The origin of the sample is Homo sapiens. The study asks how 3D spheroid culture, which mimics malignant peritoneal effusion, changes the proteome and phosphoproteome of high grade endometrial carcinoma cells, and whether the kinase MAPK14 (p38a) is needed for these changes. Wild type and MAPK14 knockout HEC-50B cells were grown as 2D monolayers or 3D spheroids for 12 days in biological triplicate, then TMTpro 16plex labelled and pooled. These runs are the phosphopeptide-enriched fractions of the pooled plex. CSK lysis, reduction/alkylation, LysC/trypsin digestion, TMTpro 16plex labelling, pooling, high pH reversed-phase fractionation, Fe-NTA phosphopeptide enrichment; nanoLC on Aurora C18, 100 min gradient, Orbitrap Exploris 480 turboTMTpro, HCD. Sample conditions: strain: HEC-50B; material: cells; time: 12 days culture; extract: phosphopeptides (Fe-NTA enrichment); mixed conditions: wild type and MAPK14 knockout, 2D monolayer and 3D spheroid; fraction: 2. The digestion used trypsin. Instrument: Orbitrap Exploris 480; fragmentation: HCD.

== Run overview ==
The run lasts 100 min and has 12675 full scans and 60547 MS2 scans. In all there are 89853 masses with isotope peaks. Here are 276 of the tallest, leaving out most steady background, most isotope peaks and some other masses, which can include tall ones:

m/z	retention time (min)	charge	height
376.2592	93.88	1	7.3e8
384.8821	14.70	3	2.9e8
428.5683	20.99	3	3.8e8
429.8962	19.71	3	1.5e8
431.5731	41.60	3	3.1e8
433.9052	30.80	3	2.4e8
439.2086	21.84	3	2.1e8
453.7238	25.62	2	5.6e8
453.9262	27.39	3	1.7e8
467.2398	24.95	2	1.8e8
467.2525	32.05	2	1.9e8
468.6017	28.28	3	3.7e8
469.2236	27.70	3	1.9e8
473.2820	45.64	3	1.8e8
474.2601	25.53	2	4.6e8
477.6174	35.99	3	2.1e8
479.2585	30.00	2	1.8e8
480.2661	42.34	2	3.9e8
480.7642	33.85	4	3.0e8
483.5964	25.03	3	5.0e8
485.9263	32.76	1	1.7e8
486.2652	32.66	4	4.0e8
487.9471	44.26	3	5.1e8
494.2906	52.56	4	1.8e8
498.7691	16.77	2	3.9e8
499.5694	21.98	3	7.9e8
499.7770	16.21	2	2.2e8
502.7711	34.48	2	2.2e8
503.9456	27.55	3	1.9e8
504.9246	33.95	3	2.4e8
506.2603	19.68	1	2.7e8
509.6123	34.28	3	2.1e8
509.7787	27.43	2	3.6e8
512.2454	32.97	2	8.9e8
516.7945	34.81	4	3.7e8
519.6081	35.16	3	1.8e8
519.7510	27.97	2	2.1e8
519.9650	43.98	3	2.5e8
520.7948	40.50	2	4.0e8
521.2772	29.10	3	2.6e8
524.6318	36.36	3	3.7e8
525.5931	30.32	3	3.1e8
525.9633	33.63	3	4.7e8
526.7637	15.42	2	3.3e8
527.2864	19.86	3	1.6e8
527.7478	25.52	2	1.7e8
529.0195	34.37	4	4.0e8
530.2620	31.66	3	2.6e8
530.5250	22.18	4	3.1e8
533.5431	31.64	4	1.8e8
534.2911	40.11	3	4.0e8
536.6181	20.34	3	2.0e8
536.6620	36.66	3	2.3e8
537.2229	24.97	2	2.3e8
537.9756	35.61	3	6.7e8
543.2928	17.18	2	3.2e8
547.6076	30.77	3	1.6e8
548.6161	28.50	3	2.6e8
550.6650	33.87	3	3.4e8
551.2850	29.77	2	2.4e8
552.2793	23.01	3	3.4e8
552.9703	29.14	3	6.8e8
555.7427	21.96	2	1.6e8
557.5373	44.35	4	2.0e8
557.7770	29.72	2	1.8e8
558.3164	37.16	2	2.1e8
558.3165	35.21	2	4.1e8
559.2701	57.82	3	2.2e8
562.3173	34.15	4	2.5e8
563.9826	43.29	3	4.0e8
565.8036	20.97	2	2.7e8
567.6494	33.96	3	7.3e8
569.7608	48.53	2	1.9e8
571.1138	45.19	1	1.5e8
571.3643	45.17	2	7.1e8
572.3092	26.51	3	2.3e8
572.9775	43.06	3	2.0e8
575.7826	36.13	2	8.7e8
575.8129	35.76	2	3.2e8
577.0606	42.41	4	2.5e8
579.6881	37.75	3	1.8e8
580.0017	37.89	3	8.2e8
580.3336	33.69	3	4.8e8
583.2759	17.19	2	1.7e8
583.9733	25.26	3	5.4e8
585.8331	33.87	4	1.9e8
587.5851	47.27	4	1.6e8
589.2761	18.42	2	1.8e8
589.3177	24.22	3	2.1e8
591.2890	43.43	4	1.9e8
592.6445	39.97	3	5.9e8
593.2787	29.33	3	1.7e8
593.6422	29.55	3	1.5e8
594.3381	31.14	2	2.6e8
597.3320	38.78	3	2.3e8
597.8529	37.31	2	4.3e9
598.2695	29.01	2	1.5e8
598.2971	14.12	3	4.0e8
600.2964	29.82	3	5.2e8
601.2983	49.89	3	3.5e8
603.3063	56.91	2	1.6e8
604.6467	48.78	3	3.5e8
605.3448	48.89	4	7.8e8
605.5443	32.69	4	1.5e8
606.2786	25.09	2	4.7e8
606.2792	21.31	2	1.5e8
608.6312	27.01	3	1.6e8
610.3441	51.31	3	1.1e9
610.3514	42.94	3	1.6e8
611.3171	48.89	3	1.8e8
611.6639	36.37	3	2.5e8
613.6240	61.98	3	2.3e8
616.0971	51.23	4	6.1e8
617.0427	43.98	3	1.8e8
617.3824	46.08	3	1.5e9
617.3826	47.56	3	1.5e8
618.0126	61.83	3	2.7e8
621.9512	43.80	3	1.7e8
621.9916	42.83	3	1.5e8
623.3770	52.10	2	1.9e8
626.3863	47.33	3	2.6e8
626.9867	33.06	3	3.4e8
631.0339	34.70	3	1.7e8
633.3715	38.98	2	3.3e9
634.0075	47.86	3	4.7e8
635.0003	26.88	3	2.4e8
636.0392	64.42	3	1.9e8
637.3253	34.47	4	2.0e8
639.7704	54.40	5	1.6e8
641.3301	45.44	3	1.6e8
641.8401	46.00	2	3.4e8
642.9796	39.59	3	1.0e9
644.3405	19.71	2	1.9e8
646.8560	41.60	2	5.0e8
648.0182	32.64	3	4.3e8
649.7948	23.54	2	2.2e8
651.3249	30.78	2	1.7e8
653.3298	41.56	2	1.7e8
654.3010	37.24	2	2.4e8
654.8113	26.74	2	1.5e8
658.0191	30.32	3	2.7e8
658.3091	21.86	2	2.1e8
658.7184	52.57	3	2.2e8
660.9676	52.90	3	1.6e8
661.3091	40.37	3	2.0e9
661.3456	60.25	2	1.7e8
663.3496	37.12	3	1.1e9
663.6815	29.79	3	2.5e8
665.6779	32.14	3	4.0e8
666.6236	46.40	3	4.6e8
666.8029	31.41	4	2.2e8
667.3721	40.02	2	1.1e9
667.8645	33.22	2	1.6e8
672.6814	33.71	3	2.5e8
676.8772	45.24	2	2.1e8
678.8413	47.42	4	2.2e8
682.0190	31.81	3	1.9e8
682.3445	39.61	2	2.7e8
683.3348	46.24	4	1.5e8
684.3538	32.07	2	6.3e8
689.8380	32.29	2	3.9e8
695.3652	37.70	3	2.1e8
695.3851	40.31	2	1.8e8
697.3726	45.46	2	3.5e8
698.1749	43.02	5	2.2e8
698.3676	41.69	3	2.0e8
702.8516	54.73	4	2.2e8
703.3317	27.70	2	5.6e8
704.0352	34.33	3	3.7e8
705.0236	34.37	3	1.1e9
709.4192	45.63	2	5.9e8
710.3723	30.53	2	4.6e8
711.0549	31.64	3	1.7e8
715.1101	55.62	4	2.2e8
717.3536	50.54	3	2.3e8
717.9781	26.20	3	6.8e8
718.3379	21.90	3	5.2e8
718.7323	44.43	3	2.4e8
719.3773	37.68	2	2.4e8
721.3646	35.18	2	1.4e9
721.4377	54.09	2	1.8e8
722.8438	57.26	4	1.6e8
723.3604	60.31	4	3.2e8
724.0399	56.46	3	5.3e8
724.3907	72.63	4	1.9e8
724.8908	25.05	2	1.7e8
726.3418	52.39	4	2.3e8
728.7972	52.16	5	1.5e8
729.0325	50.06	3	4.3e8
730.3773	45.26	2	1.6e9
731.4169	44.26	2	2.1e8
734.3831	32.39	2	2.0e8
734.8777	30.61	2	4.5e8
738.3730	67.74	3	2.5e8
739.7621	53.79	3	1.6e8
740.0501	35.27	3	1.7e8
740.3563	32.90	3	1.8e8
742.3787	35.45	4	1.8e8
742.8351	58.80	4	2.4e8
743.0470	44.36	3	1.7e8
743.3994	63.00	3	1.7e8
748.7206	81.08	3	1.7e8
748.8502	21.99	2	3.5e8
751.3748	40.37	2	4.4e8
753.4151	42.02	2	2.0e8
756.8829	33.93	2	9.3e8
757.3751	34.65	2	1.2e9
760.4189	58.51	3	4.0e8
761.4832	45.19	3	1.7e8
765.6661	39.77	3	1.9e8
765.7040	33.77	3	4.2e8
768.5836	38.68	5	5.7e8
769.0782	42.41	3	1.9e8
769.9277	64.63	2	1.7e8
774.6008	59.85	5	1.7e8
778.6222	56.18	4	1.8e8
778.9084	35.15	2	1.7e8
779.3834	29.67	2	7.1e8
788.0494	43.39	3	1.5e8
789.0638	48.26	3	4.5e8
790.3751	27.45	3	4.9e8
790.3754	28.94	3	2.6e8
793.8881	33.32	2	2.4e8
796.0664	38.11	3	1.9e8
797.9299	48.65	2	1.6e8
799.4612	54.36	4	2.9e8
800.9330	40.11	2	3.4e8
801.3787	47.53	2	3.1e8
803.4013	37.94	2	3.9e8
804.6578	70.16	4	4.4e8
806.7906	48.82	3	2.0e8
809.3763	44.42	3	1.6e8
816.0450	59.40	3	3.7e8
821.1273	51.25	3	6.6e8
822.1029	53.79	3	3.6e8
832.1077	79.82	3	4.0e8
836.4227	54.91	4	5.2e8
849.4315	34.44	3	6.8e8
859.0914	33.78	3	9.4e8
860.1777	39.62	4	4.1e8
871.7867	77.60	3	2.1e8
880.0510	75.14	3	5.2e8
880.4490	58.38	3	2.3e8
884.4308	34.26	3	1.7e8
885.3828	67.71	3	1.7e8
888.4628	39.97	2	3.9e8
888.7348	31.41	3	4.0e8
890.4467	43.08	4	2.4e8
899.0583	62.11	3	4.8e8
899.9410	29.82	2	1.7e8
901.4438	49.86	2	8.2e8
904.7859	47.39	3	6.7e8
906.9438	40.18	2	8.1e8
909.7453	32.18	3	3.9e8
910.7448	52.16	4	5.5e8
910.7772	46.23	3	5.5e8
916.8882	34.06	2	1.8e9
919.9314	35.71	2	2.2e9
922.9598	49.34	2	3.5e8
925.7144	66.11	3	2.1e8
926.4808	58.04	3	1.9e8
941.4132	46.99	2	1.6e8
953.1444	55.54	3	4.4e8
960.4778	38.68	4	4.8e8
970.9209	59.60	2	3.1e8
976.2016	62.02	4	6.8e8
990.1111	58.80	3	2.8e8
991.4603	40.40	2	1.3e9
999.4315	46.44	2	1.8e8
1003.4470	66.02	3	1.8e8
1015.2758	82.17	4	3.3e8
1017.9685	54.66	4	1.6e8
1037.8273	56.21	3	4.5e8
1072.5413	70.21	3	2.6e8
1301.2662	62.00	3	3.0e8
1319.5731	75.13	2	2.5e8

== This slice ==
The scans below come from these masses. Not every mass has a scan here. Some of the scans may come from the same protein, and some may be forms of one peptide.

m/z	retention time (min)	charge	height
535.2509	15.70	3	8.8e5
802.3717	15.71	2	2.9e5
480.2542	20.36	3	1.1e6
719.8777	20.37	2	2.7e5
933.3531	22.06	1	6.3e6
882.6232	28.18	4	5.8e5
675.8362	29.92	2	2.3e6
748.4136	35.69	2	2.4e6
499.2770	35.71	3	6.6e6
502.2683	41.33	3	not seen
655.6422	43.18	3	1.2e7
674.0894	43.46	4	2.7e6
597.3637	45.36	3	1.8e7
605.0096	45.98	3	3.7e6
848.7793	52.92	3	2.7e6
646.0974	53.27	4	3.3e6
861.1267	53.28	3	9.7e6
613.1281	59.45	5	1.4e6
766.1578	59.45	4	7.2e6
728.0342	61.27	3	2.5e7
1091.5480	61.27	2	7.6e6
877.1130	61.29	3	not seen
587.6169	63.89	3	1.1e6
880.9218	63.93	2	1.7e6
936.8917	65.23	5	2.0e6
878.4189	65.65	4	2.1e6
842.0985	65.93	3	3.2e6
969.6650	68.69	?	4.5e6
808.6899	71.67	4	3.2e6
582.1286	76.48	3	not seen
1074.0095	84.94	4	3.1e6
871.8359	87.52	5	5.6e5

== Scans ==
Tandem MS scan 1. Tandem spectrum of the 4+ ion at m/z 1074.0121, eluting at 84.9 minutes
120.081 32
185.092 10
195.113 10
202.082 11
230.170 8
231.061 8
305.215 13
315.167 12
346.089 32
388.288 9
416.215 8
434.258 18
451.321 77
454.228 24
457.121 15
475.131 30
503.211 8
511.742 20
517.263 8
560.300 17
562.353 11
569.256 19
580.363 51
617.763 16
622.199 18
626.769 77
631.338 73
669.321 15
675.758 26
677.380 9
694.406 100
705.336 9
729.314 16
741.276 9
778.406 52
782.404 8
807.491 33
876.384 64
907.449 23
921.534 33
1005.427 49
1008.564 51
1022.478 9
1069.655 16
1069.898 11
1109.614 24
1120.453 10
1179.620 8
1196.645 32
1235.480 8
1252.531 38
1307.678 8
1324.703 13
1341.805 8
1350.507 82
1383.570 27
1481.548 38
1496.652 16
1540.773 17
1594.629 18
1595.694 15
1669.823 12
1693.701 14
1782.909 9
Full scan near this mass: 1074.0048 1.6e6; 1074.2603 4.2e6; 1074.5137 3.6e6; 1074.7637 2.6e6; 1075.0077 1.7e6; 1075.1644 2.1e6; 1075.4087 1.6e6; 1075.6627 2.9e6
Proposed peptides:
1. [TMTpro]-EGS[Phospho]AFEDDDMLVSTTTSNLLLESEQSTSNLNEK[TMTpro] | almost certain, 99%
Assignments: 120.081 F immonium, 202.082 int. SN, 231.061 int. DD, 305.215 intact tag, 315.167 int. SNL, 346.089 int. DDD, 416.215 int. TSNL, 434.258 b1, 451.321 y1, 475.131 int. EDDD, 560.300 b3-H3PO4, 562.353 y2-H2O, 580.363 y2, 631.338 b4-H3PO4, 677.380 y3-NH3, 694.406 y3, 729.314 b4, 778.406 b5-H3PO4, 807.491 y4, 876.384 b5, 907.449 b6-H3PO4, 921.534 y5, 1005.427 b6, 1008.564 y6, 1022.478 b7-H3PO4, 1109.614 y7, 1120.453 b7, 1179.620 y8-NH3, 1196.645 y8, 1235.480 b8, 1252.531 b9-H3PO4, 1307.678 y9-NH3, 1324.703 y9, 1350.507 b9, 1383.570 b10-H3PO4, 1481.548 b10, 1496.652 b11-H3PO4, 1540.773 y11, 1594.629 b11, 1669.823 y12, 1693.701 b12, 1782.909 y13

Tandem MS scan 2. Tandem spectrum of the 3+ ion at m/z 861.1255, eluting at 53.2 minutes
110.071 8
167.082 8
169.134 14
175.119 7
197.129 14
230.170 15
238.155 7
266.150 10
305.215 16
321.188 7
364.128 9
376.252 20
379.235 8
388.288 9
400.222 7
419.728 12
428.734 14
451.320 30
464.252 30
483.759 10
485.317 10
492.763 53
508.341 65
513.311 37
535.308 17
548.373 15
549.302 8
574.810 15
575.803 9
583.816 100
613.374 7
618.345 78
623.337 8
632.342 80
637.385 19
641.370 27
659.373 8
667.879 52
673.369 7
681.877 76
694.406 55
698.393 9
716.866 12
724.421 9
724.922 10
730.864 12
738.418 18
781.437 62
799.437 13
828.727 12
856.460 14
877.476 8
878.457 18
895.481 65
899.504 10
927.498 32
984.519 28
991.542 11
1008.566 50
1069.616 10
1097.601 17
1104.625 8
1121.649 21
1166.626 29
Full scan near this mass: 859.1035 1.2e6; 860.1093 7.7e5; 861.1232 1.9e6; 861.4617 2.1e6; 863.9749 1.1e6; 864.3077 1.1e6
Proposed peptides:
1. [TMTpro]-AHQGTGAGIS[Phospho]PVILNSGEGK[TMTpro] | almost certain, 99%
Assignments: 110.071 H immonium, 169.134 int. PV-CO, 197.129 int. PV, 305.215 intact tag, 321.188 b3^2+, 364.128 int. S[Phospho]PV, 376.252 b1, 400.222 b5^2+, 419.728 b6-H2O^2+, 428.734 b6^2+, 451.320 y1, 464.252 b7^2+, 483.759 b8-H2O^2+, 485.317 a2, 492.763 b8^2+, 508.341 y2, 513.311 b2, 549.302 b9^2+, 583.816 b10-H3PO4^2+, 613.374 a3, 632.342 b11-H3PO4^2+, 637.385 y3, 641.370 b3, 681.877 b12-H3PO4^2+, 694.406 y4, 698.393 b4, 730.864 b12^2+, 738.418 b13-H3PO4^2+, 781.437 y5, 799.437 b5, 856.460 b6, 877.476 y6-H2O, 878.457 y6-NH3, 895.481 y6, 899.504 a7, 927.498 b7, 984.519 b8, 991.542 y7-NH3, 1008.566 y7, 1097.601 b9, 1104.625 y8-NH3, 1121.649 y8, 1166.626 b10-H3PO4

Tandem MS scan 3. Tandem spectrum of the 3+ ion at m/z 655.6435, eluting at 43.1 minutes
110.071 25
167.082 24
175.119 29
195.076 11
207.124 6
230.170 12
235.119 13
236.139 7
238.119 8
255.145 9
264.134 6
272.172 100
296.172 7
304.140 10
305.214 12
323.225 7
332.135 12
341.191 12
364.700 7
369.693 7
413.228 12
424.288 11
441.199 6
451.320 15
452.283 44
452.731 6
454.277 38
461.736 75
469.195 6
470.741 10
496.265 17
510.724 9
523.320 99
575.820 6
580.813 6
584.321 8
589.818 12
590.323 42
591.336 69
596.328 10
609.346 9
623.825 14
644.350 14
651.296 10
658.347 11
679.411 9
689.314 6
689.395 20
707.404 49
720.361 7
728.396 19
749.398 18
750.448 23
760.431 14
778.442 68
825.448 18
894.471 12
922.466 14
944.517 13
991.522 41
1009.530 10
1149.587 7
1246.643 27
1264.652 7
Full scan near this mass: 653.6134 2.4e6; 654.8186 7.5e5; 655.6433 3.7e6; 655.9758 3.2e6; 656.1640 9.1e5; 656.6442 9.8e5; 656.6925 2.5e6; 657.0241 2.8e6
Proposed peptides:
1. [TMTpro]-FAPSAPS[Phospho]PHHIS[Phospho]PR | almost certain, 99%
Assignments: 110.071 H immonium, 175.119 y1, 207.124 int. PH-CO, 235.119 int. PH, 255.145 y2-NH3, 272.172 y2, 296.172 y5-H3PO4^2+, 305.214 intact tag, 341.191 y3-H3PO4, 364.700 y6-H3PO4^2+, 413.228 y7-H3PO4^2+, 424.288 a1, 452.283 b1, 454.277 y4-H3PO4, 523.320 b2, 589.818 b9-H3PO4^2+, 591.336 y5-H3PO4, 658.347 b10-H3PO4^2+, 679.411 a4, 689.314 y5, 689.395 b4-H2O, 707.404 b4, 728.396 y6-H3PO4, 750.448 a5, 760.431 b5-H2O, 778.442 b5, 825.448 y7-H3PO4, 944.517 b7-H3PO4

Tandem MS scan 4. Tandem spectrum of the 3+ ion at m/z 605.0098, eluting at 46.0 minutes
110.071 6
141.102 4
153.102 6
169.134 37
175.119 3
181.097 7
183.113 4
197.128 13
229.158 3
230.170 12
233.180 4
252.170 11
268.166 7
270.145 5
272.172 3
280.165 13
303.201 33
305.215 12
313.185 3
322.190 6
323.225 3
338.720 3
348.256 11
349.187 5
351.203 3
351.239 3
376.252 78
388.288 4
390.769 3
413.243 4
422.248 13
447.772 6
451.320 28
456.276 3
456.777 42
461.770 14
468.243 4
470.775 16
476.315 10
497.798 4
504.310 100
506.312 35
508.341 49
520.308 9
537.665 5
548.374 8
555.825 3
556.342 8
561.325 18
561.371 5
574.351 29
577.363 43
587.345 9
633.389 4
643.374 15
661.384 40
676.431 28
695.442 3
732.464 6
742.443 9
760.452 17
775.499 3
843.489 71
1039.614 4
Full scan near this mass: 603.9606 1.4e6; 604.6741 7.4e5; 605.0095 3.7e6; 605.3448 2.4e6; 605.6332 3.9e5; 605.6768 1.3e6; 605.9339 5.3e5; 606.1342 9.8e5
Proposed peptides:
1. [TMTpro]-APTSVT[Phospho]PVAPGK[TMTpro] | almost certain, 99%
Assignments: 169.134 int. PV-CO, 197.128 int. PV, 268.166 int. PVA, 303.201 y3^2+, 305.215 intact tag, 338.720 y4^2+, 348.256 a1, 376.252 b1, 451.320 y1, 508.341 y2, 556.342 b3-H2O, 574.351 b3, 633.389 a4, 643.374 b4-H2O, 661.384 b4, 676.431 y4, 742.443 b5-H2O, 760.452 b5, 775.499 y5, 843.489 b6-H3PO4, 1039.614 b8-H3PO4

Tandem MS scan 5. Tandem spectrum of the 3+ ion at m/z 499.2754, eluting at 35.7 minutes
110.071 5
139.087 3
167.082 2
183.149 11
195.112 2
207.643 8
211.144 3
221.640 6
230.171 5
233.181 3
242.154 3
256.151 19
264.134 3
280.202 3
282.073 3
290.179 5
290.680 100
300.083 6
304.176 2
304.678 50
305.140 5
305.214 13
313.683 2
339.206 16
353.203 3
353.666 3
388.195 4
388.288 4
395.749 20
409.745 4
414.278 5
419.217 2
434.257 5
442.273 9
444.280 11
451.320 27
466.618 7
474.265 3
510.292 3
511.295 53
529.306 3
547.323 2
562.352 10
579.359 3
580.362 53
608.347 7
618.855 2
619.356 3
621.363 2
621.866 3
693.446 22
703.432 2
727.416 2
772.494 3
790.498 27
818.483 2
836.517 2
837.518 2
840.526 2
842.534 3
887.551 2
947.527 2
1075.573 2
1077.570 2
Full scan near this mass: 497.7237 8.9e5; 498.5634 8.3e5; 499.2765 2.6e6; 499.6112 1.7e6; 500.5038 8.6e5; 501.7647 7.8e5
Proposed peptides:
1. [TMTpro]-HS[Phospho]PPIEK[TMTpro] | almost certain, 99%
Assignments: 110.071 H immonium, 183.149 int. PI-CO, 195.112 int. PP, 211.144 int. PI, 221.640 b1^2+, 256.151 b2-H3PO4^2+, 304.678 b3-H3PO4^2+, 305.140 b2^2+, 305.214 intact tag, 353.203 b4-H3PO4^2+, 353.666 b3^2+, 395.749 y4^2+, 409.745 b5-H3PO4^2+, 414.278 a1, 442.273 b1, 444.280 y5^2+, 451.320 y1, 466.618 parent-H3PO4^3+, 474.265 b6-H3PO4^2+, 511.295 b2-H3PO4, 562.352 y2-H2O, 580.362 y2, 608.347 b3-H3PO4, 693.446 y3, 772.494 y4-H2O, 790.498 y4, 818.483 b5-H3PO4, 887.551 y5, 947.527 b6-H3PO4

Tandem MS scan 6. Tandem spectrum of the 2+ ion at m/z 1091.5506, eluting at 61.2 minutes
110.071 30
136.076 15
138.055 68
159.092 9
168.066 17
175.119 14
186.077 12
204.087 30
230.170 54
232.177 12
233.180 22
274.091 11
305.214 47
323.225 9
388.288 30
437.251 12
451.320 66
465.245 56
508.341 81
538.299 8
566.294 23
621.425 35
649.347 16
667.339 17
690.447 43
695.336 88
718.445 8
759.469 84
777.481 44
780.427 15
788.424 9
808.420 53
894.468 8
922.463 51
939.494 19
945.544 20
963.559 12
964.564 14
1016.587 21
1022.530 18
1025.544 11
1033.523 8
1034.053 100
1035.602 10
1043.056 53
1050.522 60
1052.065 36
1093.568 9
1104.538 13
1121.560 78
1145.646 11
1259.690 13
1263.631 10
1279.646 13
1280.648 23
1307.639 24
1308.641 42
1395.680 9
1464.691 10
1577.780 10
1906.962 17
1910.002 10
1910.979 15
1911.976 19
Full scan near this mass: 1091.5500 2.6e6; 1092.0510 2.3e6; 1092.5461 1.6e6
Proposed peptides:
1. [TMTpro]-C[Carbamidomethyl]TELNQAWSS[Phospho]LGK[TMTpro] | almost certain, 99%
Assignments: 159.092 W immonium, 305.214 intact tag, 437.251 a1, 451.320 y1, 465.245 b1, 508.341 y2, 538.299 a2, 566.294 b2, 621.425 y3, 667.339 a3, 690.447 y4-H3PO4, 695.336 b3, 777.481 y5-H3PO4, 780.427 a4, 788.424 y4, 808.420 b4, 894.468 a5, 922.463 b5, 963.559 y6-H3PO4, 964.564 y6-H3PO4 isotope, 1022.530 a6, 1050.522 b6, 1093.568 a7, 1104.538 b7-NH3, 1121.560 b7, 1279.646 a8, 1307.639 b8

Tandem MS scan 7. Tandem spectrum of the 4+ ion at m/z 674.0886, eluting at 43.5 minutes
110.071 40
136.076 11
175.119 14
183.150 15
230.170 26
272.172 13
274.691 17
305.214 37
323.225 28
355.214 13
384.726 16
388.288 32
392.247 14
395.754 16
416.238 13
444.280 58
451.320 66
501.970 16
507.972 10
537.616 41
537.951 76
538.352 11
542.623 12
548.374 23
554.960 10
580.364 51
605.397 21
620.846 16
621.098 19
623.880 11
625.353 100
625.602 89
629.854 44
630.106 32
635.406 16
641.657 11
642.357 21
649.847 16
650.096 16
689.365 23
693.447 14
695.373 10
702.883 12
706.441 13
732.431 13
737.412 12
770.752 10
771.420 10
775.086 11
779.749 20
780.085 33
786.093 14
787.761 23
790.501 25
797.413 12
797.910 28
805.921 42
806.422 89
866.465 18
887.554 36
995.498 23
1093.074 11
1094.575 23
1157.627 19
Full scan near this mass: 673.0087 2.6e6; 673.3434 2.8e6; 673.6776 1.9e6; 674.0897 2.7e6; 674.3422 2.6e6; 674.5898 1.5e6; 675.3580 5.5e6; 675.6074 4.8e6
Compared with scan 5, this peptide measures about 1197.52 Da heavier. Shared peaks include scan 5's y1, y2, y3, y4, y4^2+, y5 and y5^2+.
Proposed peptides:
1. [TMTpro]-SLS[Phospho]YEEPRRHS[Phospho]PPIEK[TMTpro] | highly likely, 95%
2. [TMTpro]-S[Phospho]LSYEEPRRHS[Phospho]PPIEK[TMTpro] | less likely, 5%
The doubt is over which residue is modified.
Assignments (best match): 110.071 H immonium, 136.076 Y immonium, 305.214 intact tag, 392.247 b1, 395.754 y4^2+, 444.280 y5^2+, 451.320 y1, 580.364 y2, 693.447 y3, 702.883 b9-H3PO4^2+, 737.412 b4-H3PO4, 790.501 y4, 866.465 b5-H3PO4, 887.554 y5, 995.498 b6-H3PO4

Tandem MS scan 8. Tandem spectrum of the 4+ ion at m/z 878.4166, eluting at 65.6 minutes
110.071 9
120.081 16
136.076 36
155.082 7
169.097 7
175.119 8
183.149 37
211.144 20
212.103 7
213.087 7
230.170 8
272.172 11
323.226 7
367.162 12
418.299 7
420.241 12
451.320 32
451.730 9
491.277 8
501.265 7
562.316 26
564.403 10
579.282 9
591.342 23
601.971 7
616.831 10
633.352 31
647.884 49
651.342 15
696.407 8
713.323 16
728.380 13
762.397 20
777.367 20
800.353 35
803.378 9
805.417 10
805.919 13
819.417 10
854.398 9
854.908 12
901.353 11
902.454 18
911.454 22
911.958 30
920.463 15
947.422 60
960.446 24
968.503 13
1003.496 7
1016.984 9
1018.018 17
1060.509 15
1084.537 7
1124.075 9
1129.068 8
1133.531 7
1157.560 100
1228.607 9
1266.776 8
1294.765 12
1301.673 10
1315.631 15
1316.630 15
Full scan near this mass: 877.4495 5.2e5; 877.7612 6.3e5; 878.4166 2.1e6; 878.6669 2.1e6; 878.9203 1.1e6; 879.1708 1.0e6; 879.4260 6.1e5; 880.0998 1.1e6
Proposed peptides:
1. [TMTpro]-DAAAEGTVGRS[Phospho]PGPGPDLYSAPIFSSNYSSR | almost certain, 98%
Assignments: 120.081 F immonium, 136.076 Y immonium, 155.082 int. PG, 169.097 int. AP, 175.119 y1, 183.149 int. PI-CO, 211.144 int. PI, 212.103 int. GPG, 213.087 int. PD, 367.162 int. PGPD, 420.241 b1, 491.277 b2, 562.316 b3, 579.282 y10^2+, 616.831 b10^2+, 633.352 b4, 651.342 b11-H3PO4^2+, 713.323 y6, 728.380 b13-H3PO4^2+, 762.397 b5, 777.367 b13^2+, 800.353 y7, 805.417 b15-H3PO4^2+, 805.919 b15-H3PO4^2+ isotope, 819.417 b6, 854.398 b15^2+, 902.454 b7-H2O, 911.454 b17-H3PO4^2+, 911.958 b17-H3PO4^2+ isotope, 920.463 b7, 947.422 y8, 960.446 b17^2+, 1016.984 b18^2+, 1060.509 y9, 1133.531 b20-NH3^2+, 1157.560 y10, 1228.607 y11, 1301.673 b11-H3PO4, 1315.631 y12, 1316.630 y12 isotope

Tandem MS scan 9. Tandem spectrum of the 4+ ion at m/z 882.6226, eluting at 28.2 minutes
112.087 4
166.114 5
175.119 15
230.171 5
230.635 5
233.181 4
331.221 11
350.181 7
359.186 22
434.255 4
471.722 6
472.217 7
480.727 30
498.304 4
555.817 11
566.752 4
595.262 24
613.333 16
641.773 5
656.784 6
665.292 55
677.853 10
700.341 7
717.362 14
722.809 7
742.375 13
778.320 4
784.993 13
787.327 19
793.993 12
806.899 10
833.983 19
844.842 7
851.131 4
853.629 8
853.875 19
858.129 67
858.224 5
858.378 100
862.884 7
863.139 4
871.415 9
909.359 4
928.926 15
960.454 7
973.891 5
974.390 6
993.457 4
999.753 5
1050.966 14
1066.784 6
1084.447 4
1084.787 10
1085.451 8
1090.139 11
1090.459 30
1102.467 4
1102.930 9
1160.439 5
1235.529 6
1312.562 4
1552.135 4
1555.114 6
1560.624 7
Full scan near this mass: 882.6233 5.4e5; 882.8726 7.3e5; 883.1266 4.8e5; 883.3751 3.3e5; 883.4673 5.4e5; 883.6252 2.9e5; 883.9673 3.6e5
Proposed peptides:
1. [TMTpro]-EK[TMTpro]EDDEEEEDEDAS[Phospho]GGDQDQEERR | almost certain, 99%
Assignments: 112.087 R-NH3 immonium, 166.114 y2^2+, 175.119 y1, 230.635 y3^2+, 331.221 y2, 350.181 y5-H2O^2+, 359.186 y5^2+, 434.255 b1, 471.722 y7-H2O^2+, 472.217 y7-NH3^2+, 480.727 y7^2+, 498.304 b3^2+, 555.817 b4^2+, 566.752 y9^2+, 595.262 y10^2+, 613.333 b5^2+, 665.292 y12-H3PO4^2+, 677.853 b6^2+, 700.341 y5-NH3, 717.362 y5, 722.809 y13-H3PO4^2+, 742.375 b7^2+, 787.327 y14-H3PO4^2+, 806.899 b8^2+, 844.842 y15-H3PO4^2+, 858.129 parent-H3PO4^4+, 858.378 parent-H3PO4^4+ isotope, 871.415 b9^2+, 909.359 y16-H3PO4^2+, 928.926 b10^2+, 960.454 y7, 973.891 y17-H3PO4^2+, 974.390 y17-H3PO4^2+ isotope, 993.457 b11^2+, 1050.966 b12^2+, 1102.930 y19-H3PO4^2+, 1160.439 y20-H3PO4^2+, 1235.529 b17-H3PO4^2+

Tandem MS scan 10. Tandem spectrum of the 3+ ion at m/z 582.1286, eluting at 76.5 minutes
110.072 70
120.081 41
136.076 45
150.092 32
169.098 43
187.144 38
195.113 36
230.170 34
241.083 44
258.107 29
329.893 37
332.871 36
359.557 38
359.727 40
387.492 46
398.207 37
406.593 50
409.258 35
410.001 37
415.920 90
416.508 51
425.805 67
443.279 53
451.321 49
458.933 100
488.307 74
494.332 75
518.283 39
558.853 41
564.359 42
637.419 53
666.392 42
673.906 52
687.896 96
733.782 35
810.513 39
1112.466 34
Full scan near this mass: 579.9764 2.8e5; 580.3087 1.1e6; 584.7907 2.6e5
Proposed peptides: not identified

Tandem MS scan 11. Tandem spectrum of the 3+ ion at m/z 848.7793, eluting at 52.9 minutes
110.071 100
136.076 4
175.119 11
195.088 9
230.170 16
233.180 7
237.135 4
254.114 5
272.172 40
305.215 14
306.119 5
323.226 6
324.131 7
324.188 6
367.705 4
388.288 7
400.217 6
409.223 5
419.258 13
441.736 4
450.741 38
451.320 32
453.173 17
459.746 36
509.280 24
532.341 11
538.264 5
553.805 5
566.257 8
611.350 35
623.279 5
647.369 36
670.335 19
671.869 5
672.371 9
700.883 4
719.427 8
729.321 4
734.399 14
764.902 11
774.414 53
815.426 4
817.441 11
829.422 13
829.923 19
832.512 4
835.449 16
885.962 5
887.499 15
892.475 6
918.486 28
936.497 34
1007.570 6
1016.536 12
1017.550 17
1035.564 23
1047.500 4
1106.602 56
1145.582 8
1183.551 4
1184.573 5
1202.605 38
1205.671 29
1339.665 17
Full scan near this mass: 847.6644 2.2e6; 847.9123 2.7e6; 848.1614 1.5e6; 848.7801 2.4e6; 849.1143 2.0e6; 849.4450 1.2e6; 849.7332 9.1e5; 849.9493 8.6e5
Proposed peptides:
1. [TMTpro]-NLDSTTVAVHGEEIYC[Carbamidomethyl]K[TMTpro] | almost certain, 99%
Assignments: 110.071 H immonium, 136.076 Y immonium, 195.088 int. HG, 237.135 int. VH, 305.215 intact tag, 306.119 int. HGE-H2O, 324.131 int. HGE, 419.258 b1, 451.320 y1, 453.173 int. HGEE, 532.341 b2, 611.350 y2, 647.369 b3, 670.335 y8^2+, 671.869 b10^2+, 734.399 b4, 764.902 b12^2+, 774.414 y3, 817.441 b5-H2O, 829.422 b13^2+, 829.923 b13^2+ isotope, 835.449 b5, 885.962 b14^2+, 887.499 y4, 918.486 b6-H2O, 936.497 b6, 1007.570 a7, 1016.536 y5, 1017.550 b7-H2O, 1035.564 b7, 1106.602 b8, 1145.582 y6, 1202.605 y7, 1205.671 b9, 1339.665 y8

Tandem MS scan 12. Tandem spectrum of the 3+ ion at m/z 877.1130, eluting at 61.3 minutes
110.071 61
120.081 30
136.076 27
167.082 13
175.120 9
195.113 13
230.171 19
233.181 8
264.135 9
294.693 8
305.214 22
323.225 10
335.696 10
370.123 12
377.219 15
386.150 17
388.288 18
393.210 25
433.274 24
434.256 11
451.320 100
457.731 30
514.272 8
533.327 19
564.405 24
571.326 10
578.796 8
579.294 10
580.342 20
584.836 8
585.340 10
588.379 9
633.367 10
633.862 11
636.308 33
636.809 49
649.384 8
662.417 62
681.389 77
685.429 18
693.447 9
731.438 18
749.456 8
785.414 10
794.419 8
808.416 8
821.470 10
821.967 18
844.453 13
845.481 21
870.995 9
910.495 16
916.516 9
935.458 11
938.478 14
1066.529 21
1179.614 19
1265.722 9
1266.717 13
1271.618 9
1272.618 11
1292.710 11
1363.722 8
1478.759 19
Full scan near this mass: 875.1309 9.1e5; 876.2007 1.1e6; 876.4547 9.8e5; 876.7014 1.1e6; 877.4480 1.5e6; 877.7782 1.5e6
Proposed peptides:
1. [TMTpro]-QFTPC[Carbamidomethyl]QLLADHANS[Phospho]PNK[TMTpro] | highly likely, 90%
Assignments: 110.071 H immonium, 120.081 F immonium, 305.214 intact tag, 386.150 int. PC[Carbamidomethyl]Q, 433.274 b1, 451.320 y1, 580.342 b2, 662.417 y3, 681.389 b3, 731.438 y4-H3PO4, 808.416 b11^2+, 844.453 parent-H3PO4^3+, 845.481 y5-H3PO4, 916.516 y6-H3PO4, 935.458 b14-H3PO4^2+, 938.478 b5, 1066.529 b6, 1179.614 b7, 1292.710 b8, 1363.722 b9, 1478.759 b10

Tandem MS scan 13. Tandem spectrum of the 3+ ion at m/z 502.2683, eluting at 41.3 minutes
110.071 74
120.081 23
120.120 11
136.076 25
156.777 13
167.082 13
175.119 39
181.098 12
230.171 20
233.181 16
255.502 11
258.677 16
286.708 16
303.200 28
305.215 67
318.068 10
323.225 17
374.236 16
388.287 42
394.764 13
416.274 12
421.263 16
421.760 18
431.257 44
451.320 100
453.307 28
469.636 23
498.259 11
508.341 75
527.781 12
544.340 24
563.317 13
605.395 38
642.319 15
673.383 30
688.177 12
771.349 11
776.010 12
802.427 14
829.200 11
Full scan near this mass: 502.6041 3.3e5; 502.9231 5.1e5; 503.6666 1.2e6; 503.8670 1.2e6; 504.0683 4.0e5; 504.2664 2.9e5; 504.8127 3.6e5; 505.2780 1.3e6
Proposed peptides:
1. [TMTpro]-S[Phospho]GLEEPGK[TMTpro] | almost certain, 99%
Assignments: 303.200 y3^2+, 305.215 intact tag, 431.257 b2-H3PO4, 451.320 y1, 508.341 y2, 544.340 b3-H3PO4, 605.395 y3, 642.319 b3, 673.383 b4-H3PO4, 802.427 b5-H3PO4

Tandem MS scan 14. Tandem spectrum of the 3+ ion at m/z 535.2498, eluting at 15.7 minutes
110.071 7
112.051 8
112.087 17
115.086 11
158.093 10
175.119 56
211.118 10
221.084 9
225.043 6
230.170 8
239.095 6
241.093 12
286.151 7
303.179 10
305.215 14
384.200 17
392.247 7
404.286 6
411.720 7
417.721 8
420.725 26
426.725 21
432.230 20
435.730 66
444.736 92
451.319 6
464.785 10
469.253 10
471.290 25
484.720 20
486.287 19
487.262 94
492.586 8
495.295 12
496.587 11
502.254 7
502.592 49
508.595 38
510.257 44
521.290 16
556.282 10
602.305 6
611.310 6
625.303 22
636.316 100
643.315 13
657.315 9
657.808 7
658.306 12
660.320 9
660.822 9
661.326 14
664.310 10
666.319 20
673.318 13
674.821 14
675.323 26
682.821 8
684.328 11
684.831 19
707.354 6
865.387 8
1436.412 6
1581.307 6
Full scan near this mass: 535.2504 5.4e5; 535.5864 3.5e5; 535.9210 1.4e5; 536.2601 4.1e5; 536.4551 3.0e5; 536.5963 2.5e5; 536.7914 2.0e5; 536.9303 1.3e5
Proposed peptides:
1. [TMTpro]-SEDARSS[Phospho]PSQR | highly likely, 95%
Assignments: 112.087 R-NH3 immonium, 158.093 y1-NH3, 175.119 y1, 286.151 y2-NH3, 303.179 y2, 305.215 intact tag, 392.247 b1, 432.230 b5^2+, 435.730 y8-H3PO4^2+, 469.253 y4-H2O, 484.720 y8^2+, 487.262 y4, 502.592 parent-H3PO4^3+, 510.257 b7-H3PO4^2+, 521.290 b2, 556.282 y5-H3PO4, 602.305 b9-H3PO4^2+, 636.316 b3, 643.315 y6-H3PO4, 707.354 b4

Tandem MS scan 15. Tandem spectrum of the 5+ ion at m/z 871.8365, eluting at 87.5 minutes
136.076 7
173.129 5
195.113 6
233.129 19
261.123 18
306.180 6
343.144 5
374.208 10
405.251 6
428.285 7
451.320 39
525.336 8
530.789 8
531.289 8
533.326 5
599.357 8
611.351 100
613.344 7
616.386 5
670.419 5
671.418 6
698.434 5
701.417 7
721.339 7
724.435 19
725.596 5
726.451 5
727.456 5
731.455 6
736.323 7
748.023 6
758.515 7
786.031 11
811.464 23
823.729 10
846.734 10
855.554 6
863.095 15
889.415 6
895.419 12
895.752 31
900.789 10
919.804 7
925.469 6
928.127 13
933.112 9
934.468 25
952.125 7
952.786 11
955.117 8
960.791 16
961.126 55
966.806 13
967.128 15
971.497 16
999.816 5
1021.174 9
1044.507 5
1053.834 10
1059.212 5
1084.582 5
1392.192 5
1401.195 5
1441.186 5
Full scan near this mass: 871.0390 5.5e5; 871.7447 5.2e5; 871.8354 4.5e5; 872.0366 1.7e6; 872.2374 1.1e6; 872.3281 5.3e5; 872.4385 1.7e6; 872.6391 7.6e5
Proposed peptides:
1. [TMTpro]-LEGGRQDS[Phospho]EDEEERLINLSELTPYILC[Carbamidomethyl]SIC[Carbamidomethyl]K[TMTpro] | about even, 60%
2. [TMTpro]-LEGGRQDSEDEEERLINLSELT[Phospho]PYILC[Carbamidomethyl]SIC[Carbamidomethyl]K[TMTpro] | less likely, 20%
3. [TMTpro]-LEGGRQDSEDEEERLINLS[Phospho]ELTPYILC[Carbamidomethyl]SIC[Carbamidomethyl]K[TMTpro] | less likely, 10%
The doubt is over which residue is modified.
Assignments (best match): 136.076 Y immonium, 306.180 y2^2+, 374.208 int. PYI, 451.320 y1, 530.789 b7^2+, 531.289 b7^2+ isotope, 611.351 y2, 724.435 y3, 736.323 b10^2+, 811.464 y4, 895.419 b20^3+, 895.752 b20^3+ isotope, 933.112 b21^3+, 971.497 y5, 1084.582 y6, 1441.186 b22-NH3^2+

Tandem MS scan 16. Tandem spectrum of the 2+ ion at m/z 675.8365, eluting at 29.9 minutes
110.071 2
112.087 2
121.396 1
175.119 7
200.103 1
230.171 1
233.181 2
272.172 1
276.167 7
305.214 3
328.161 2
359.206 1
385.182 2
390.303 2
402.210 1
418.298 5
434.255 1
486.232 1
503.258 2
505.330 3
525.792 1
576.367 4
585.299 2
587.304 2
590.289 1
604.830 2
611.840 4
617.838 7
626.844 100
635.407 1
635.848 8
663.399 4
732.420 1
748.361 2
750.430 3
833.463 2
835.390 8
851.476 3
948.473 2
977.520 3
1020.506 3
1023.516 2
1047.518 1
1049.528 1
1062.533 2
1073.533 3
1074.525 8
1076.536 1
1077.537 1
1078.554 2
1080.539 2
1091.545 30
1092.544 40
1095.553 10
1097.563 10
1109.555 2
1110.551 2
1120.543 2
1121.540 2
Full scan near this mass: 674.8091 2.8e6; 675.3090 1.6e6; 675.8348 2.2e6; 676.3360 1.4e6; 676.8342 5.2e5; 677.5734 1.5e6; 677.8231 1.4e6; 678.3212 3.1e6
Proposed peptides:
1. [TMTpro]-LSASSTGS[Phospho]TR | highly likely, 95%
Assignments: 112.087 R-NH3 immonium, 175.119 y1, 276.167 y2, 305.214 intact tag, 390.303 a1, 402.210 y4-H3PO4, 418.298 b1, 503.258 y5-H3PO4, 505.330 b2, 576.367 b3, 590.289 y6-H3PO4, 626.844 parent-H3PO4^2+, 635.407 a4, 663.399 b4, 732.420 b5-H2O, 748.361 y8-H3PO4, 750.430 b5, 833.463 b6-H2O, 835.390 y9-H3PO4, 851.476 b6, 977.520 b8-H3PO4

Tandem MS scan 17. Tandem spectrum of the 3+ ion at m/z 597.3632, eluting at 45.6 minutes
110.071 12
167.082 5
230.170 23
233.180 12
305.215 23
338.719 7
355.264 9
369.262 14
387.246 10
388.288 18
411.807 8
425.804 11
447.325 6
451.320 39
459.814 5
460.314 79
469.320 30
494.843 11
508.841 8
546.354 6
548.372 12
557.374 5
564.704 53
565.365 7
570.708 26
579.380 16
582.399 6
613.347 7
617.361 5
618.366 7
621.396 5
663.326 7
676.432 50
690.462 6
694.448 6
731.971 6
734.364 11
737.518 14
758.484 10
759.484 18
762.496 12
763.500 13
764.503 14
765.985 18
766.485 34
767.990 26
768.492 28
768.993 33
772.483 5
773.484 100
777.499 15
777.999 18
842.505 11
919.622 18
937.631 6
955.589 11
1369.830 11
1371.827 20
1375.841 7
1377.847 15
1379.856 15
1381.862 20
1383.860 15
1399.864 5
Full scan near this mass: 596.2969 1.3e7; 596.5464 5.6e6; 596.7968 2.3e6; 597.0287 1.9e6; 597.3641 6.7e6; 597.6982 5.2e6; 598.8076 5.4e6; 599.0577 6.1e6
Proposed peptides:
1. [TMTpro]-K[TMTpro]LS[Phospho]PPQK[TMTpro] | almost certain, 99%
Assignments: 305.215 intact tag, 338.719 y3^2+, 369.262 b1^2+, 387.246 y4^2+, 425.804 b2^2+, 451.320 y1, 460.314 b3-H3PO4^2+, 508.841 b4-H3PO4^2+, 564.704 parent-H3PO4^3+, 579.380 y2, 621.396 b6-H3PO4^2+, 676.432 y3, 737.518 b1, 773.484 y4, 842.505 y5-H3PO4, 919.622 b3-H3PO4, 955.589 y6-H3PO4

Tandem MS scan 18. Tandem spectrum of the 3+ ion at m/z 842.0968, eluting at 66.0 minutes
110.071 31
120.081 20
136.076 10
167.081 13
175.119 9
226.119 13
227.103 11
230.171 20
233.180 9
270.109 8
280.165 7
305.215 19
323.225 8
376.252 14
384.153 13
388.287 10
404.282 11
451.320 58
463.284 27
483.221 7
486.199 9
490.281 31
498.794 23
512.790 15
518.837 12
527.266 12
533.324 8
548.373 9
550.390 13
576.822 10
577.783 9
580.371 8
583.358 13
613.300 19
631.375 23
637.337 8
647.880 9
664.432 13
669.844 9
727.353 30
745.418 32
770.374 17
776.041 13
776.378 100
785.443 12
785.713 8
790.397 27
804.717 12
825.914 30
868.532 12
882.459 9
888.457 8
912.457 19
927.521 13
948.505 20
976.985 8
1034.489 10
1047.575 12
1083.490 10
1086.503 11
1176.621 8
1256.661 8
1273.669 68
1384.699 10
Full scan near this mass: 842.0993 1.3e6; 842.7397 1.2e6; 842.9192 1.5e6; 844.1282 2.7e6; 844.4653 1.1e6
Proposed peptides:
1. [TMTpro]-ASPANLS[Phospho]PQPEVYGHFLGVR at M+1 | almost certain, 99%
Assignments: 110.071 H immonium, 120.081 F immonium, 136.076 Y immonium, 175.119 y1, 305.215 intact tag, 376.252 b1, 463.284 b2, 631.375 b4, 637.337 y11^2+, 745.418 b5, 785.443 y7, 927.521 b7-H3PO4, 948.505 y8, 1047.575 y9, 1176.621 y10, 1273.669 y11, 1384.699 y12-NH3

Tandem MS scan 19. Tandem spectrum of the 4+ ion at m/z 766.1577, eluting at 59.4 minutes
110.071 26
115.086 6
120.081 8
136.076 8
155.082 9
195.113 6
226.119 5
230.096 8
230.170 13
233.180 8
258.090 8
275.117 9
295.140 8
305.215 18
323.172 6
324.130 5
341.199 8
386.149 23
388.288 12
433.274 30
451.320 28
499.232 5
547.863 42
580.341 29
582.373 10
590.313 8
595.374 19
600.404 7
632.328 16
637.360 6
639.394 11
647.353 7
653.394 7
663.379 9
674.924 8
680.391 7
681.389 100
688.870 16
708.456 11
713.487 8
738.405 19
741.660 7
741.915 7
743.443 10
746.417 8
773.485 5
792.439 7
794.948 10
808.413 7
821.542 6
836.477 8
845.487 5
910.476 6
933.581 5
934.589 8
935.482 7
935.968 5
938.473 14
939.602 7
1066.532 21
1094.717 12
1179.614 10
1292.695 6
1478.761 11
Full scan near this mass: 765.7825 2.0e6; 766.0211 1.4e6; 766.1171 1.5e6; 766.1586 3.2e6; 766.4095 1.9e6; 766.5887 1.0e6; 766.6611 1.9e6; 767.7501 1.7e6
Against scan 12, the neutral mass is about 432.28 Da heavier. Recurring here: that scan's b3, b5, b6, b7, b8, b10, b11^2+ and y1. Moved by the same mass: scan 12's y3 to 1094.717 (y4 here).
Proposed peptides:
1. [TMTpro]-QFTPC[Carbamidomethyl]QLLADHANS[Phospho]PNK[TMTpro]K[TMTpro] | almost certain, 99%
Assignments: 110.071 H immonium, 120.081 F immonium, 230.096 int. PC[Carbamidomethyl]-CO, 258.090 int. PC[Carbamidomethyl], 305.215 intact tag, 324.130 int. ADH, 386.149 int. PC[Carbamidomethyl]Q, 433.274 b1, 451.320 y1, 499.232 int. PC[Carbamidomethyl]QL, 547.863 y4^2+, 580.341 b2, 582.373 y5-H3PO4^2+, 639.394 y6-H3PO4^2+, 653.394 a3, 663.379 b3-H2O, 681.389 b3, 741.660 parent-H3PO4^4+, 741.915 parent-H3PO4^4+ isotope, 743.443 y8-H3PO4^2+, 792.439 y8^2+, 808.413 b11^2+, 836.477 y10-H3PO4^2+, 910.476 a5, 938.473 b5, 1066.532 b6, 1094.717 y4, 1179.614 b7, 1292.695 b8, 1478.761 b10

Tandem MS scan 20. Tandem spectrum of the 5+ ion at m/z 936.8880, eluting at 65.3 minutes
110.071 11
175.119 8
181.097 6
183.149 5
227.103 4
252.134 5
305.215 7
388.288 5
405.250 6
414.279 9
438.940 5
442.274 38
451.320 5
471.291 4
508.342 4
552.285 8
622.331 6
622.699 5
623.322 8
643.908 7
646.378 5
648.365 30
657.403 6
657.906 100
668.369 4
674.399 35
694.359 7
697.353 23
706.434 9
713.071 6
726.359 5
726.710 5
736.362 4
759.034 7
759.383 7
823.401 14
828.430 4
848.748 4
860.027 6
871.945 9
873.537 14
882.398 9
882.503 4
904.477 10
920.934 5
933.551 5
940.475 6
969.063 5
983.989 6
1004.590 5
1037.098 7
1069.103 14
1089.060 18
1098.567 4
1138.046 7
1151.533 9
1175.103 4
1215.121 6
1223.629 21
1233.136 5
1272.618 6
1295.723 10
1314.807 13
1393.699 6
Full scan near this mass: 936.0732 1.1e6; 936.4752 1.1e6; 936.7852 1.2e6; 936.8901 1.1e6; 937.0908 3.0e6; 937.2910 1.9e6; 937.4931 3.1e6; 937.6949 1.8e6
Proposed peptides:
1. [TMTpro]-HPELTK[TMTpro]PPPLM[Oxidation]AAEPTAPLSHSASSDPADRLS[Phospho]PFLAAR | almost certain, 99%
Assignments: 110.071 H immonium, 175.119 y1, 227.103 int. PE, 305.215 intact tag, 405.250 int. PPPL, 414.279 a1, 438.940 b6^3+, 442.274 b1, 471.291 b7^3+, 552.285 int. PPPLM[Oxidation], 622.699 b11^3+, 623.322 int. PPPLM[Oxidation]A, 646.378 b12^3+, 648.365 y12-H3PO4^2+, 657.906 b6^2+, 668.369 b3, 674.399 y6, 697.353 y12^2+, 706.434 b7^2+, 713.071 b14^3+, 759.034 y21^3+, 828.430 y16-H3PO4^2+, 848.748 y24^3+, 860.027 b10^2+, 871.945 y17-H3PO4^2+, 873.537 int. PELTK[TMTpro], 882.503 b5, 920.934 y17^2+, 933.551 b11^2+, 940.475 y18-H3PO4^2+, 969.063 b12^2+, 983.989 y19-H3PO4^2+, 1004.590 b13^2+, 1069.103 b14^2+, 1089.060 y21-H3PO4^2+, 1138.046 y21^2+, 1175.103 y23-H3PO4^2+, 1223.629 y24-H3PO4^2+, 1272.618 y24^2+, 1295.723 y12-H3PO4, 1314.807 b6, 1393.699 y12

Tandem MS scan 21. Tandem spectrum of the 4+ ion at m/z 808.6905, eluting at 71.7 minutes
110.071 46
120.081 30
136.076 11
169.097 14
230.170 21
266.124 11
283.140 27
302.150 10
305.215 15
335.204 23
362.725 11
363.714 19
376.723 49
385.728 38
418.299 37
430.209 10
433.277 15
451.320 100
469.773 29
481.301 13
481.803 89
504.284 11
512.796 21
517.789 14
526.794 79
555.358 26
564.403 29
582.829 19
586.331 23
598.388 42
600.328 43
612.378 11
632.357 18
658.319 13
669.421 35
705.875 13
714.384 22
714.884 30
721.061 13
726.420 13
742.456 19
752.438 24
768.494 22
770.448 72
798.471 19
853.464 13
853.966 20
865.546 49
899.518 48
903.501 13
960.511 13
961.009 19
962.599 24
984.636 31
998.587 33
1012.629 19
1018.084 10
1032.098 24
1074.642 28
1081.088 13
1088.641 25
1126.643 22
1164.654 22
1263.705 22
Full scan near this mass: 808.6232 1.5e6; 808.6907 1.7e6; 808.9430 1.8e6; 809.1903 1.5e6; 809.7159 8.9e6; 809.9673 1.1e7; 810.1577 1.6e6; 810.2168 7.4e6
Proposed peptides:
1. [TMTpro]-LHGGTPANFLDVGGGATVHQVTEAFK[TMTpro] | almost certain, 99%
Assignments: 110.071 H immonium, 120.081 F immonium, 169.097 int. PA, 266.124 int. HQ, 283.140 int. PAN, 305.215 intact tag, 335.204 b4^2+, 376.723 b5-H2O^2+, 385.728 b5^2+, 418.299 b1, 430.209 int. PANF, 451.320 y1, 469.773 b7^2+, 517.789 b8-H2O^2+, 526.794 b8^2+, 555.358 b2, 598.388 y2, 600.328 b9^2+, 612.378 b3, 632.357 y8^2+, 658.319 int. PANFLD, 669.421 y3, 705.875 b11-NH3^2+, 714.384 b11^2+, 714.884 b11^2+ isotope, 742.456 a5, 752.438 b5-H2O, 770.448 b5, 798.471 y4, 853.464 y14^2+, 853.966 y14^2+ isotope, 899.518 y5, 960.511 y16^2+, 961.009 y16^2+ isotope, 998.587 y6, 1126.643 y7, 1263.705 y8

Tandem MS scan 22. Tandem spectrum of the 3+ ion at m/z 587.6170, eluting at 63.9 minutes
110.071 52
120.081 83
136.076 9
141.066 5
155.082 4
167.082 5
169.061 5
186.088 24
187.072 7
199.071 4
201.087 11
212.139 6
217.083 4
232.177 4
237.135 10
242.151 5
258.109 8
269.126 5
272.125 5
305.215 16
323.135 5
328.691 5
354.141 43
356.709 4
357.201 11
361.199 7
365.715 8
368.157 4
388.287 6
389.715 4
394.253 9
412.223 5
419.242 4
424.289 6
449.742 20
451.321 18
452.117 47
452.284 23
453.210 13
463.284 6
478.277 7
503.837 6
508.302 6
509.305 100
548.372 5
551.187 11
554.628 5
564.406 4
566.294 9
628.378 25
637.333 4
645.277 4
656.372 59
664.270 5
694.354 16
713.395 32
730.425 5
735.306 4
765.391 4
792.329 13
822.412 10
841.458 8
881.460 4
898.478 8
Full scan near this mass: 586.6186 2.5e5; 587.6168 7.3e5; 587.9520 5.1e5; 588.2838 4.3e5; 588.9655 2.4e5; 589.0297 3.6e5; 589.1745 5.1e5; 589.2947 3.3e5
Proposed peptides:
1. [TMTpro]-FGFGQGAGALVHS[Phospho]E | almost certain, 99%
Assignments: 110.071 H immonium, 120.081 F immonium, 186.088 int. GQ, 217.083 y2-H3PO4, 237.135 int. VH, 242.151 int. GAL, 305.215 intact tag, 354.141 y3-H3PO4, 368.157 y6^2+, 424.289 a1, 452.117 y3, 452.284 b1, 453.210 y4-H3PO4, 509.305 b2, 551.187 y4, 566.294 y5-H3PO4, 628.378 a3, 637.333 y6-H3PO4, 656.372 b3, 664.270 y5, 694.354 y7-H3PO4, 713.395 b4, 735.306 y6, 765.391 y8-H3PO4, 792.329 y7, 822.412 y9-H3PO4, 841.458 b5, 898.478 b6

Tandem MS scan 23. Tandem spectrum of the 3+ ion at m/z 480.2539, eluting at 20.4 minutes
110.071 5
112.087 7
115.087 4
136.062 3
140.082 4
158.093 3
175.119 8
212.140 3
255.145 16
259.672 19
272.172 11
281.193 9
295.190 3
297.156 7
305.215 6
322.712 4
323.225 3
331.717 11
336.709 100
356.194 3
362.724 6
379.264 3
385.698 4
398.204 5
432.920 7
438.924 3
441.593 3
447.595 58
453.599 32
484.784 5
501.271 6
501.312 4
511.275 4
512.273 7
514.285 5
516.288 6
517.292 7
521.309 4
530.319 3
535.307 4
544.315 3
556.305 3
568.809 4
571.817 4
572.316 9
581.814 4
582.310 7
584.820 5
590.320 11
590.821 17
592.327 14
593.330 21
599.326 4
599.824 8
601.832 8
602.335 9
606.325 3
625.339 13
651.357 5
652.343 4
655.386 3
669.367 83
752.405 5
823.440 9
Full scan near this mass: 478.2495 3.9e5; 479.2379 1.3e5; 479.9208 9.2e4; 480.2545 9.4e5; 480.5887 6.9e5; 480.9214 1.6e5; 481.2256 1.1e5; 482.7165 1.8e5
Proposed peptides:
1. [TMTpro]-GRAT[Phospho]PAQTPR | almost certain, 99%
Assignments: 112.087 R-NH3 immonium, 158.093 y1-NH3, 175.119 y1, 255.145 y2-NH3, 259.672 b2^2+, 272.172 y2, 295.190 b3^2+, 297.156 int. PAQ, 305.215 intact tag, 336.709 b4-H3PO4^2+, 356.194 y3-NH3, 385.698 b4^2+, 398.204 int. PAQT, 447.595 parent-H3PO4^3+, 484.784 b7-H3PO4^2+, 501.312 b2-NH3, 535.307 b8-H3PO4^2+, 572.316 y5, 651.357 y6-H2O, 652.343 y6-NH3, 669.367 y6, 752.405 y7-H3PO4, 823.440 y8-H3PO4

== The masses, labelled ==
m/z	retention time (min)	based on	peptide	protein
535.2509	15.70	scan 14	[TMTpro]-SEDARSS[Phospho]PSQR	MCM4
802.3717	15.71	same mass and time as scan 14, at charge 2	[TMTpro]-SEDARSS[Phospho]PSQR	MCM4
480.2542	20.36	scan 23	[TMTpro]-GRAT[Phospho]PAQTPR	MCM4
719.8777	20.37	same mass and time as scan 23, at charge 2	[TMTpro]-GRAT[Phospho]PAQTPR	MCM4
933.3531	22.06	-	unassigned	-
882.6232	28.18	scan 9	[TMTpro]-EK[TMTpro]EDDEEEEDEDAS[Phospho]GGDQDQEERR	RAD21
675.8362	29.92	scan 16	[TMTpro]-LSASSTGS[Phospho]TR	BCAR1
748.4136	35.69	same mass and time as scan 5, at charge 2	[TMTpro]-HS[Phospho]PPIEK[TMTpro]	DCP1B
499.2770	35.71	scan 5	[TMTpro]-HS[Phospho]PPIEK[TMTpro]	DCP1B
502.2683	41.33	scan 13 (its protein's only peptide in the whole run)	[TMTpro]-S[Phospho]GLEEPGK[TMTpro]	PPFIA3 (rests on one peptide)
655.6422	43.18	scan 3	[TMTpro]-FAPSAPS[Phospho]PHHIS[Phospho]PR	GLIS3
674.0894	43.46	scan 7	[TMTpro]-SLS[Phospho]YEEPRRHS[Phospho]PPIEK[TMTpro] (site uncertain)	DCP1B
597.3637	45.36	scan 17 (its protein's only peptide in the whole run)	[TMTpro]-K[TMTpro]LS[Phospho]PPQK[TMTpro]	PPP1R14C (rests on one peptide)
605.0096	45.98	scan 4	[TMTpro]-APTSVT[Phospho]PVAPGK[TMTpro]	DCP1B
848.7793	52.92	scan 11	[TMTpro]-NLDSTTVAVHGEEIYC[Carbamidomethyl]K[TMTpro]	CSRP1
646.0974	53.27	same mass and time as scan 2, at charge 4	[TMTpro]-AHQGTGAGIS[Phospho]PVILNSGEGK[TMTpro]	DCP1B
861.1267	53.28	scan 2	[TMTpro]-AHQGTGAGIS[Phospho]PVILNSGEGK[TMTpro]	DCP1B
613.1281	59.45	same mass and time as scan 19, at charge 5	[TMTpro]-QFTPC[Carbamidomethyl]QLLADHANS[Phospho]PNK[TMTpro]K[TMTpro]	HADHA
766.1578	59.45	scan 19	[TMTpro]-QFTPC[Carbamidomethyl]QLLADHANS[Phospho]PNK[TMTpro]K[TMTpro]	HADHA
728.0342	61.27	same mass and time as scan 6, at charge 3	[TMTpro]-C[Carbamidomethyl]TELNQAWSS[Phospho]LGK[TMTpro]	SPTAN1
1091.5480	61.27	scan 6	[TMTpro]-C[Carbamidomethyl]TELNQAWSS[Phospho]LGK[TMTpro]	SPTAN1
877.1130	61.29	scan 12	[TMTpro]-QFTPC[Carbamidomethyl]QLLADHANS[Phospho]PNK[TMTpro]	HADHA
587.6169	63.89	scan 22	[TMTpro]-FGFGQGAGALVHS[Phospho]E	CSRP1
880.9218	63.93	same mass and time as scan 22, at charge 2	[TMTpro]-FGFGQGAGALVHS[Phospho]E	CSRP1
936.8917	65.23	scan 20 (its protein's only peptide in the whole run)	[TMTpro]-HPELTK[TMTpro]PPPLM[Oxidation]AAEPTAPLSHSASSDPADRLS[Phospho]PFLAAR	TBC1D24 (rests on one peptide)
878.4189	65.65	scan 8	[TMTpro]-DAAAEGTVGRS[Phospho]PGPGPDLYSAPIFSSNYSSR	GLIS3
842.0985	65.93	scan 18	[TMTpro]-ASPANLS[Phospho]PQPEVYGHFLGVR at M+1	GLIS3
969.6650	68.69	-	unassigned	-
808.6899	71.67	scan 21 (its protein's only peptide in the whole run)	[TMTpro]-LHGGTPANFLDVGGGATVHQVTEAFK[TMTpro]	SUCLA2 (rests on one peptide)
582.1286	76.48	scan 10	unassigned	-
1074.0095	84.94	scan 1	[TMTpro]-EGS[Phospho]AFEDDDMLVSTTTSNLLLESEQSTSNLNEK[TMTpro]	RAD21
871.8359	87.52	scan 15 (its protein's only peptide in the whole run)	[TMTpro]-LEGGRQDS[Phospho]EDEEERLINLSELTPYILC[Carbamidomethyl]SIC[Carbamidomethyl]K[TMTpro] (site uncertain)	PCGF6 (rests on one peptide)

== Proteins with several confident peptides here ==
- Scans 1 and 9: 2 peptides of Double-strand-break repair protein rad21 homolog (RAD21, O60216). These scans cover residues 173-205 and 532-555 of its 631 residues.
- Scans 2, 4, 5 and 7: 4 peptides of mRNA-decapping enzyme 1B (DCP1B, Q8IZD4). These scans cover residues 138-157, 273-288 and 387-398 of its 617 residues.
- Scans 3, 8 and 18: 3 peptides of Zinc finger protein GLIS3 (GLIS3, Q8NEA6). These scans cover residues 181-200, 535-565 and 612-625 of its 775 residues.
- Scans 11 and 22: 2 peptides of Cysteine and glycine-rich protein 1 (CSRP1, P21291). These scans cover residues 43-59 and 180-193 of its 193 residues.
- Scans 12 and 19: 2 peptides of Trifunctional enzyme subunit alpha, mitochondrial (HADHA, P40939). These scans cover residues 743-760 of its 763 residues.
- Scans 14 and 23: 2 peptides of DNA replication licensing factor MCM4 (MCM4, P33991). These scans cover residues 16-36 of its 863 residues.